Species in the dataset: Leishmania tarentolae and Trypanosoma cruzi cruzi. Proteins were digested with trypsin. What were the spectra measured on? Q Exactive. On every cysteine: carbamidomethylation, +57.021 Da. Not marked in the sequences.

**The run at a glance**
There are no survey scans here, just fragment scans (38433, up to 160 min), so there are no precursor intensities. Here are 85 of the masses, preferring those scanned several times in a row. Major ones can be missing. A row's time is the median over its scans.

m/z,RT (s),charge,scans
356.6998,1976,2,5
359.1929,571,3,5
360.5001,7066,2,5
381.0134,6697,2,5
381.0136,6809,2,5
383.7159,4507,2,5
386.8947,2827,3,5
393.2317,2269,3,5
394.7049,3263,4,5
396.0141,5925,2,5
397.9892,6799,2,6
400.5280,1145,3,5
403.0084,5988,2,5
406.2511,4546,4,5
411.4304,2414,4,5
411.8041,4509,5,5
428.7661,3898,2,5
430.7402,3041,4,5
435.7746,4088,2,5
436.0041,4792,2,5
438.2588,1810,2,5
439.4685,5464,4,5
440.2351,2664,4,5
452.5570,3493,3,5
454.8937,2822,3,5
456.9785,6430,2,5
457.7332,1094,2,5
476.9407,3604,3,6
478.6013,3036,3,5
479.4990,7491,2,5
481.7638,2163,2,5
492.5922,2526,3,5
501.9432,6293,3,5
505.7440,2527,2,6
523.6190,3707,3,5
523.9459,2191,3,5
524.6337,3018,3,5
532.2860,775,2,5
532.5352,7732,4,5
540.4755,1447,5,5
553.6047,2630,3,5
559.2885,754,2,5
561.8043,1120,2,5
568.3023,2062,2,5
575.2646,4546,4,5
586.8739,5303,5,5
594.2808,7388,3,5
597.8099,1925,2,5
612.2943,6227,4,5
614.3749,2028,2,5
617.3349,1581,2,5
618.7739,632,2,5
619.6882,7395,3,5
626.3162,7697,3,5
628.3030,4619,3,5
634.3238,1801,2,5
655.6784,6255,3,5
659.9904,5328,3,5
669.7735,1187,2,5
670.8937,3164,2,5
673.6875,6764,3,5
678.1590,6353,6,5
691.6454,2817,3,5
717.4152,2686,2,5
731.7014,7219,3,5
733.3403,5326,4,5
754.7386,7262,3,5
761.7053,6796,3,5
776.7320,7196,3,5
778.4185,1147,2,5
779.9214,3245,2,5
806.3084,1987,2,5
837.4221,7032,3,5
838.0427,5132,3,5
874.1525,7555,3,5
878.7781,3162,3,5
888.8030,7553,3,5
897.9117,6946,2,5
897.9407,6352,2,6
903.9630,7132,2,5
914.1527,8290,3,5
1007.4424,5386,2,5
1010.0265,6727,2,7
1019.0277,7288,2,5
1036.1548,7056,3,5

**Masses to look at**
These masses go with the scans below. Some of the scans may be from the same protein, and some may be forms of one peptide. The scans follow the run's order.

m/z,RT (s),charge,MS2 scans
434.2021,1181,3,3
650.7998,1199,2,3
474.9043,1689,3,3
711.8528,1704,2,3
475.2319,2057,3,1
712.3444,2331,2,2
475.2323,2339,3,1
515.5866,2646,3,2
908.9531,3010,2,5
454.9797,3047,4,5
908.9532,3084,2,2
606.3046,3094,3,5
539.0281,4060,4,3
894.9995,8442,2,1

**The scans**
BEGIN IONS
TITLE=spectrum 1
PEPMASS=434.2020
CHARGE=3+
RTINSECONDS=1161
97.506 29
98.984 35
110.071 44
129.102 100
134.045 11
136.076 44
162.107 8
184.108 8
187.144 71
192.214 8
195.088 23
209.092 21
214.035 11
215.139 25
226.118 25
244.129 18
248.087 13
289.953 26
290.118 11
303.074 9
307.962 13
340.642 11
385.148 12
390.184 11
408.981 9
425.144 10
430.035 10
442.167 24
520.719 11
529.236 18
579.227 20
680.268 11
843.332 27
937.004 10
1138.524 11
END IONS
Assigned peaks:
| m/z | ion |
|---|---|
| 110.071 | H immonium |
| 134.045 | y1+ |
| 136.076 | Y immonium |
| 187.144 | internal TL-CO |
| 195.088 | internal HG |
| 215.139 | internal TL |
| 226.118 | b2-H2O+ |
| 244.129 | b2+ |
| 248.087 | y2+ |
| 290.118 | y5++ |
| 340.642 | y6++ |
| 385.148 | y3+ |
| 425.144 | y4-NH3+ |
| 442.167 | y4+ |
| 520.719 | y9-NH3++ |
| 529.236 | y9++ |
| 579.227 | y5+ |
| 680.268 | y6+ |
| 843.332 | y7+ |
Peptide call: DKTLYTHGHND
How sure: 0.98

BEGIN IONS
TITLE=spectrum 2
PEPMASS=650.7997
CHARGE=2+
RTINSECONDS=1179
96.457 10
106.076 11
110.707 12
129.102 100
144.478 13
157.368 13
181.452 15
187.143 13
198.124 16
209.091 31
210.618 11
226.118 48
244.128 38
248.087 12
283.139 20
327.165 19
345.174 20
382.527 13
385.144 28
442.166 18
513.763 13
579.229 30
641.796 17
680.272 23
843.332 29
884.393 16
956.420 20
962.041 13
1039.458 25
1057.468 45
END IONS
The same neutral mass as scan 1, at another charge and at about the same time. The peaks in common include that scan's b2+, y2+, y3+, y4+, y5+, y6+ and y7+.
Assigned peaks:
| m/z | ion |
|---|---|
| 226.118 | b2-H2O+ |
| 244.128 | b2+ |
| 248.087 | y2+ |
| 327.165 | b3-H2O+ |
| 345.174 | b3+ |
| 385.144 | y3+ |
| 442.166 | y4+ |
| 579.229 | y5+ |
| 641.796 | parent-H2O++ |
| 680.272 | y6+ |
| 843.332 | y7+ |
| 956.420 | y8+ |
| 1039.458 | y9-H2O+ |
| 1057.468 | y9+ |
Peptide call: DKTLYTHGHND
How sure: 0.99

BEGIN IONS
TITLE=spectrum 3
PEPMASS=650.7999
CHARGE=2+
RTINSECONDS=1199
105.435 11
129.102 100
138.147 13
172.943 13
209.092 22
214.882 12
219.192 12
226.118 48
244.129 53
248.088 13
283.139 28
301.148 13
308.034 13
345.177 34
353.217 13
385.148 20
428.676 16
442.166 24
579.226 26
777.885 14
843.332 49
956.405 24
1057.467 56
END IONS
Same precursor as scan 2 and at about the same time. The peaks in common include that scan's b2+, b3+, y2+, y3+, y4+, y5+, y7+ and y9+.
Assigned peaks:
| m/z | ion |
|---|---|
| 226.118 | b2-H2O+ |
| 244.129 | b2+ |
| 248.088 | y2+ |
| 345.177 | b3+ |
| 385.148 | y3+ |
| 442.166 | y4+ |
| 579.226 | y5+ |
| 843.332 | y7+ |
| 1057.467 | y9+ |
Peptide call: DKTLYTHGHND
How sure: 0.99

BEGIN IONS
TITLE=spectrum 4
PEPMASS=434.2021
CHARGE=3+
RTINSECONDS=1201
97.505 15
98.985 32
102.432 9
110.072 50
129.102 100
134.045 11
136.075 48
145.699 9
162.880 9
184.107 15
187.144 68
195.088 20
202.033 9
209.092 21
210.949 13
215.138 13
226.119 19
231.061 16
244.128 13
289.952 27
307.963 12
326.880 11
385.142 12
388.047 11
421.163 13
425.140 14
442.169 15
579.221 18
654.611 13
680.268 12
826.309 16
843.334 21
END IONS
Same precursor as scan 1. Recurring here: that scan's b2+, y1+, y3+, y4+, y5+, y6+ and y7+.
Assigned peaks:
| m/z | ion |
|---|---|
| 110.072 | H immonium |
| 134.045 | y1+ |
| 136.075 | Y immonium |
| 226.119 | b2-H2O+ |
| 231.061 | y2-NH3+ |
| 244.128 | b2+ |
| 385.142 | y3+ |
| 425.140 | y4-NH3+ |
| 442.169 | y4+ |
| 579.221 | y5+ |
| 680.268 | y6+ |
| 826.309 | y7-NH3+ |
| 843.334 | y7+ |
Peptide call: DKTLYTHGHND
How sure: 0.98

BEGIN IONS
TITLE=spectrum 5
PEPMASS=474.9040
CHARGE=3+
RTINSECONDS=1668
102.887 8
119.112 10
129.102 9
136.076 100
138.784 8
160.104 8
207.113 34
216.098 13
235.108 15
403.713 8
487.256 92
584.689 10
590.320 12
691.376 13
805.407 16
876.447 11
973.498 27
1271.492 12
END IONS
Assigned peaks:
| m/z | ion |
|---|---|
| 136.076 | Y immonium |
| 207.113 | a2+ |
| 216.098 | internal TN |
| 235.108 | b2+ |
| 487.256 | y9++ |
| 590.320 | y5+ |
| 691.376 | y6+ |
| 805.407 | y7+ |
| 876.447 | y8+ |
| 973.498 | y9+ |
Peptide call: YATNPANTSKAER
How sure: 0.99

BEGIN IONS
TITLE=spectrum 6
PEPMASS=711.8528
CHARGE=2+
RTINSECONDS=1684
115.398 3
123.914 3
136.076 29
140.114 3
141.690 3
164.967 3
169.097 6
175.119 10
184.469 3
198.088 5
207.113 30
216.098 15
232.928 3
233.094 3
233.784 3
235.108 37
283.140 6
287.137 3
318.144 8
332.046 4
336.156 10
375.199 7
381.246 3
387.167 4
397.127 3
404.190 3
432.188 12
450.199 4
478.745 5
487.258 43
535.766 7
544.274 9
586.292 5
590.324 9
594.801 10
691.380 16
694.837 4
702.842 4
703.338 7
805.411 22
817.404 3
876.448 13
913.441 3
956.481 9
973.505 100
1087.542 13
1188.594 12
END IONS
The same neutral mass as scan 5, in a different charge state and at about the same time. The peaks in common include scan 5's b2+, y5+, y6+, y7+, y8+, y9+ and y9++.
Assigned peaks:
| m/z | ion |
|---|---|
| 136.076 | Y immonium |
| 169.097 | internal PA |
| 175.119 | y1+ |
| 198.088 | internal TN-H2O |
| 207.113 | a2+ |
| 216.098 | internal TN |
| 235.108 | b2+ |
| 283.140 | internal NPA |
| 287.137 | y2-NH3+ |
| 318.144 | b3-H2O+ |
| 336.156 | b3+ |
| 375.199 | y3+ |
| 432.188 | b4-H2O+ |
| 450.199 | b4+ |
| 478.745 | y9-NH3++ |
| 487.258 | y9++ |
| 535.766 | y10-NH3++ |
| 544.274 | y10++ |
| 586.292 | y11-NH3++ |
| 590.324 | y5+ |
| 594.801 | y11++ |
| 691.380 | y6+ |
| 702.842 | parent-H2O++ |
| 703.338 | parent-NH3++ |
| 805.411 | y7+ |
| 876.448 | y8+ |
| 956.481 | y9-NH3+ |
| 973.505 | y9+ |
| 1087.542 | y10+ |
| 1188.594 | y11+ |
Peptide call: YATNPANTSKAER
How sure: 0.99

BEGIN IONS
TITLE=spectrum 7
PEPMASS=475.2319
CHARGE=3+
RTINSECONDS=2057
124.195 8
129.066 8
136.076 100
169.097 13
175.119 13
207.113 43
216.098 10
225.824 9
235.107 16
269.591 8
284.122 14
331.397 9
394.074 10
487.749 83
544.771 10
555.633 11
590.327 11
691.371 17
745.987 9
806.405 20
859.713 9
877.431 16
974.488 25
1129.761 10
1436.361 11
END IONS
Relative to scan 6, the neutral mass is about 0.98 Da heavier. Shared peaks include scan 6's b2+, y1+, y5+ and y6+. Shifted by that mass, divided by the ion's charge: that scan's y7+ to 806.405, y8+ to 877.431, y9+ to 974.488, y9++ to 487.749, y10++ to 544.771.
Assigned peaks:
| m/z | ion |
|---|---|
| 136.076 | Y immonium |
| 169.097 | internal PA |
| 175.119 | y1+ |
| 207.113 | a2+ |
| 216.098 | internal TN |
| 235.107 | b2+ |
| 284.122 | internal PAN(+0.98) |
| 487.749 | y9++ |
| 544.771 | y10++ |
| 590.327 | y5+ |
| 691.371 | y6+ |
| 806.405 | y7+ |
| 877.431 | y8+ |
| 974.488 | y9+ |
Peptide call: YATNPAN(+0.98)TSKAER
How sure: 0.99

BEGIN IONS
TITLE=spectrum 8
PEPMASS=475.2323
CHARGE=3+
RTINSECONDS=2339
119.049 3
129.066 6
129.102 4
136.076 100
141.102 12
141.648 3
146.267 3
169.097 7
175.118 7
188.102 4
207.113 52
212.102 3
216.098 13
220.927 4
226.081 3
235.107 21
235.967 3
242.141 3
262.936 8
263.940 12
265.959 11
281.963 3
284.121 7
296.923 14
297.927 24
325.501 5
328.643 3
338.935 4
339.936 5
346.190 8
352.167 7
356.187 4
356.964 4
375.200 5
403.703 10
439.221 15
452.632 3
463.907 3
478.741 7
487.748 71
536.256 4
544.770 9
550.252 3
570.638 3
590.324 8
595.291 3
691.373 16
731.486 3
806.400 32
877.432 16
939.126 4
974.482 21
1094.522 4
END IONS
The same precursor as scan 7, but 5 min later. Shared peaks include that scan's y1+, y5+, y6+, y7+, y8+, y9+, y9++ and y10++.
Assigned peaks:
| m/z | ion |
|---|---|
| 136.076 | Y immonium |
| 141.102 | internal PA-CO |
| 169.097 | internal PA |
| 175.118 | y1+ |
| 188.102 | y3++ |
| 207.113 | a2+ |
| 212.102 | internal NP |
| 216.098 | internal TN |
| 235.107 | b2+ |
| 284.121 | internal PAN(+0.98) |
| 346.190 | y6++ |
| 375.200 | y3+ |
| 403.703 | y7++ |
| 439.221 | y8++ |
| 478.741 | y9-H2O++ |
| 487.748 | y9++ |
| 536.256 | y10-NH3++ |
| 544.770 | y10++ |
| 590.324 | y5+ |
| 595.291 | y11++ |
| 691.373 | y6+ |
| 806.400 | y7+ |
| 877.432 | y8+ |
| 974.482 | y9+ |
Peptide call: YATNPAN(+0.98)TSKAER
How sure: 0.99

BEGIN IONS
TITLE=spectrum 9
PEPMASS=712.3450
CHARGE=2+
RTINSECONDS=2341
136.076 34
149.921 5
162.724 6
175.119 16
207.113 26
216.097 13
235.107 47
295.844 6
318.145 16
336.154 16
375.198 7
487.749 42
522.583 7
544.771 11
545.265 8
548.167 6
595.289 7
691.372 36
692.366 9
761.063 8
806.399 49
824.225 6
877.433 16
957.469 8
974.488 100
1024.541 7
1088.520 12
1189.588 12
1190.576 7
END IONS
The same neutral mass as scan 8, at another charge and at about the same time. Shared peaks include that scan's y3+, y6+, y7+, y8+, y9+, y9++, y10++ and y11++.
Assigned peaks:
| m/z | ion |
|---|---|
| 136.076 | Y immonium |
| 175.119 | y1+ |
| 207.113 | a2+ |
| 216.097 | internal TN |
| 235.107 | b2+ |
| 318.145 | b3-H2O+ |
| 336.154 | b3+ |
| 375.198 | y3+ |
| 487.749 | y9++ |
| 544.771 | y10++ |
| 595.289 | y11++ |
| 691.372 | y6+ |
| 806.399 | y7+ |
| 877.433 | y8+ |
| 957.469 | y9-NH3+ |
| 974.488 | y9+ |
| 1088.520 | y10+ |
| 1189.588 | y11+ |
Peptide call: YATNPAN(+0.98)TSKAER
How sure: 0.98

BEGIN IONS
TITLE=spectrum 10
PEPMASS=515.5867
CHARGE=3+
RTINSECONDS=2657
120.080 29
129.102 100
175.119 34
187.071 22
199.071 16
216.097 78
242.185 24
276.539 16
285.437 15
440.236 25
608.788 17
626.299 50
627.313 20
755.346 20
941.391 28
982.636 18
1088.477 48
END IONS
Assigned peaks:
| m/z | ion |
|---|---|
| 120.080 | F immonium |
| 175.119 | y1+ |
| 187.071 | internal GE |
| 199.071 | b2-NH3+ |
| 216.097 | b2+ |
| 242.185 | internal LK |
| 440.236 | y3+ |
| 608.788 | y10++ |
| 626.299 | y5+ |
| 755.346 | y6+ |
| 1088.477 | y9+ |
Peptide call: SQLKFGEEGEQHR
How sure: 0.99

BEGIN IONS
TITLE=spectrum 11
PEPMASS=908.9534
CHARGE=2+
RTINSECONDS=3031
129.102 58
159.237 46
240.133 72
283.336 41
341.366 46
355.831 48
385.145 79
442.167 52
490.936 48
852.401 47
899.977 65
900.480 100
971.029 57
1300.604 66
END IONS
Assigned peaks:
| m/z | ion |
|---|---|
| 385.145 | y3+ |
| 442.167 | y4+ |
| 852.401 | y14++ |
| 1300.604 | y11+ |
Peptide call: IFQKDKTLYTHGHND
How sure: 0.90

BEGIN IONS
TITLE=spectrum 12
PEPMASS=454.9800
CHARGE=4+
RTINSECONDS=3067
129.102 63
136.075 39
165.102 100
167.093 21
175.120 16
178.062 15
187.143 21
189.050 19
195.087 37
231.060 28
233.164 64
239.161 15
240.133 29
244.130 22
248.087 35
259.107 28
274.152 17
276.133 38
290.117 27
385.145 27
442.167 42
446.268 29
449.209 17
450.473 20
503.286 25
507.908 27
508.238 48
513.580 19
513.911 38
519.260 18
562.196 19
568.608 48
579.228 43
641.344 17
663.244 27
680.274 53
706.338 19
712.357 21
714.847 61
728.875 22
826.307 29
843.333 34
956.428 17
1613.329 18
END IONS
Relative to scan 3, the neutral mass is about 516.31 Da heavier. Shared peaks include scan 3's y2+, y3+, y4+, y5+ and y7+.
Assigned peaks:
| m/z | ion |
|---|---|
| 136.075 | Y immonium |
| 167.093 | internal HG-CO |
| 195.087 | internal HG |
| 231.060 | y2-NH3+ |
| 233.164 | a2+ |
| 244.130 | internal KD |
| 248.087 | y2+ |
| 276.133 | internal FQ |
| 290.117 | y5++ |
| 385.145 | y3+ |
| 442.167 | y4+ |
| 450.473 | parent-H2O++++ |
| 562.196 | y5-NH3+ |
| 568.608 | y14+++ |
| 579.228 | y5+ |
| 663.244 | y6-NH3+ |
| 680.274 | y6+ |
| 706.338 | y12-NH3++ |
| 714.847 | y12++ |
| 826.307 | y7-NH3+ |
| 843.333 | y7+ |
| 956.428 | y8+ |
Peptide call: IFQKDKTLYTHGHND
How sure: 0.99

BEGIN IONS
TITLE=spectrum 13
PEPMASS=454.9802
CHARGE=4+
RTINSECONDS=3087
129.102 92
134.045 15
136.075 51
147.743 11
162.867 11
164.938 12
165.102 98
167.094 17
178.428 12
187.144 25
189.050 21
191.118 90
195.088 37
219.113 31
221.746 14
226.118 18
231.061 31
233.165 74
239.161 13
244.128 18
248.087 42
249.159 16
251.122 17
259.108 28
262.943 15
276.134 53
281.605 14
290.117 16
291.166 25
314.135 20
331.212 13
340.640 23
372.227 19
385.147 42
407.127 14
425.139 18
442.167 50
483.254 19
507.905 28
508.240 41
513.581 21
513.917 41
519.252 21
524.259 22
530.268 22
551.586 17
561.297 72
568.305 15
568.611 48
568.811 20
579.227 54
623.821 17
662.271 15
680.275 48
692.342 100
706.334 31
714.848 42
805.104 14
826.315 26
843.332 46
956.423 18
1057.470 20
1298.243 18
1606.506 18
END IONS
Same precursor as scan 12 and at about the same time. The peaks in common include scan 12's y4+, y5+, y5++, y6+, y7+, y8+, y12++ and y14+++.
Assigned peaks:
| m/z | ion |
|---|---|
| 134.045 | y1+ |
| 136.075 | Y immonium |
| 231.061 | y2-NH3+ |
| 233.165 | a2+ |
| 248.087 | y2+ |
| 281.605 | y5-NH3++ |
| 290.117 | y5++ |
| 340.640 | y6++ |
| 372.227 | internal KDK |
| 385.147 | y3+ |
| 425.139 | y4-NH3+ |
| 442.167 | y4+ |
| 568.611 | y14+++ |
| 579.227 | y5+ |
| 662.271 | y6-H2O+ |
| 680.275 | y6+ |
| 706.334 | y12-NH3++ |
| 714.848 | y12++ |
| 826.315 | y7-NH3+ |
| 843.332 | y7+ |
| 956.423 | y8+ |
| 1057.470 | y9+ |
Peptide call: IFQKDKTLYTHGHND
How sure: 0.99

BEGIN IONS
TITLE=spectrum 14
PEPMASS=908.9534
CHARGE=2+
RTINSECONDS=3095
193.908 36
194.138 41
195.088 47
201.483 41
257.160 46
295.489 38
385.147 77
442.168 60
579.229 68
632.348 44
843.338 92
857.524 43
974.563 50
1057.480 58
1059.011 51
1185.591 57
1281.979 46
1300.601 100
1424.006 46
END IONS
Same precursor as scan 11. Shared peaks include scan 11's y3+, y4+ and y11+.
Assigned peaks:
| m/z | ion |
|---|---|
| 195.088 | internal HG |
| 257.160 | internal QK |
| 385.147 | y3+ |
| 442.168 | y4+ |
| 579.229 | y5+ |
| 632.348 | b5+ |
| 843.338 | y7+ |
| 974.563 | b8+ |
| 1057.480 | y9+ |
| 1300.601 | y11+ |
Peptide call: IFQKDKTLYTHGHND
How sure: 0.99

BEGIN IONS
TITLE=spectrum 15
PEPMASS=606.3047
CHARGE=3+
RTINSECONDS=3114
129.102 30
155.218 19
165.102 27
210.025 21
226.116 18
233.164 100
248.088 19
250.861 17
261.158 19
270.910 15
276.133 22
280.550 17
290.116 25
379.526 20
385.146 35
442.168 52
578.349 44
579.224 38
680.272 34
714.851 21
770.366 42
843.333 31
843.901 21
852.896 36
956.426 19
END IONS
Same neutral mass as scan 14, in a different charge state and at about the same time. The peaks in common include scan 14's y3+, y4+, y5+ and y7+.
Assigned peaks:
| m/z | ion |
|---|---|
| 233.164 | a2+ |
| 248.088 | y2+ |
| 261.158 | b2+ |
| 276.133 | internal FQ |
| 290.116 | y5++ |
| 385.146 | y3+ |
| 442.168 | y4+ |
| 579.224 | y5+ |
| 680.272 | y6+ |
| 714.851 | y12++ |
| 770.366 | y13-NH3++ |
| 843.333 | y7+ |
| 843.901 | y14-NH3++ |
| 956.426 | y8+ |
Peptide call: IFQKDKTLYTHGHND
How sure: 0.99

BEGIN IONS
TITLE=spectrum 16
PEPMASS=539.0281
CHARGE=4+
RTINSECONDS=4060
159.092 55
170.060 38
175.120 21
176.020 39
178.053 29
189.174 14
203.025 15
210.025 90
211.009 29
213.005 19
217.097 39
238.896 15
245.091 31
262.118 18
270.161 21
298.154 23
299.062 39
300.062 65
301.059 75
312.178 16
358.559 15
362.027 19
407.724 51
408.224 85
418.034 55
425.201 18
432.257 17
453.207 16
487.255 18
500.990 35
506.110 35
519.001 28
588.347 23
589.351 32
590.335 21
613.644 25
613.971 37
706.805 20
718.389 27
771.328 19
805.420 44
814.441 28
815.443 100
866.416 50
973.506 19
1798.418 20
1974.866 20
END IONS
Against scan 6, this peptide measures about 730.39 Da heavier. Shared peaks include scan 6's y1+, y5+, y7+, y9+ and y9++.
Assigned peaks:
| m/z | ion |
|---|---|
| 159.092 | W immonium |
| 175.120 | y1+ |
| 298.154 | b2-NH3+ |
| 487.255 | y9++ |
| 590.335 | y5+ |
| 613.644 | y16+++ |
| 805.420 | y7+ |
| 973.506 | y9+ |
Peptide call: WKPYRYATNPANTSKAER
How sure: 0.85
Also possible: another sequence or form (0.15)

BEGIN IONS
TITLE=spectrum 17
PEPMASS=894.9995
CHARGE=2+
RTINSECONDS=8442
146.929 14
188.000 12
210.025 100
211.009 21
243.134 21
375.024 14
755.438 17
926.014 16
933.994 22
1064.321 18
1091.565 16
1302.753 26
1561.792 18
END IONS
Assigned peaks:
| m/z | ion |
|---|---|
| 243.134 | b2+ |
| 755.438 | y7+ |
| 1302.753 | y12+ |
Peptide call: ELLMTSFLVEPLLAGR
How sure: 0.60
Also possible: another sequence or form (0.40)

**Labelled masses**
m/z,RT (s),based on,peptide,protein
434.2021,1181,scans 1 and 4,DKTLYTHGHND,Uncharacterized protein (A0A7J6XVE9)
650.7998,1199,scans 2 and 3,DKTLYTHGHND,Uncharacterized protein (A0A7J6XVE9)
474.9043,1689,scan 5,YATNPANTSKAER,Uncharacterized protein (A0A7J6XVE9)
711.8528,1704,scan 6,YATNPANTSKAER,Uncharacterized protein (A0A7J6XVE9)
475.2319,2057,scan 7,YATNPAN(+0.98)TSKAER,Uncharacterized protein (A0A7J6XVE9)
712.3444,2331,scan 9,YATNPAN(+0.98)TSKAER,Uncharacterized protein (A0A7J6XVE9)
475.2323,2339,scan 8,YATNPAN(+0.98)TSKAER,Uncharacterized protein (A0A7J6XVE9)
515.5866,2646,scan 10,SQLKFGEEGEQHR,Uncharacterized protein (A0A7J6XWY2)
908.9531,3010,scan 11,IFQKDKTLYTHGHND,Uncharacterized protein (A0A7J6XVE9)
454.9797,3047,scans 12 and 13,IFQKDKTLYTHGHND,Uncharacterized protein (A0A7J6XVE9)
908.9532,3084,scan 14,IFQKDKTLYTHGHND,Uncharacterized protein (A0A7J6XVE9)
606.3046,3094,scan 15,IFQKDKTLYTHGHND,Uncharacterized protein (A0A7J6XVE9)
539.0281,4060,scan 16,WKPYRYATNPANTSKAER,Uncharacterized protein (A0A7J6XVE9)
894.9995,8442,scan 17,ELLMTSFLVEPLLAGR (uncertain),"Uncharacterized protein (A0A7J6XWY2), if the peptide is right"

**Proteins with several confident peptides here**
- Scans 1, 2, 3, 4, 5, 6, 7, 8, 9, 11, 12, 13, 14, 15 and 16: 4 peptides of Uncharacterized protein (ECC02_008616, A0A7J6XVE9, Trypanosoma cruzi). These scans cover residues 209-241 of its 241 residues.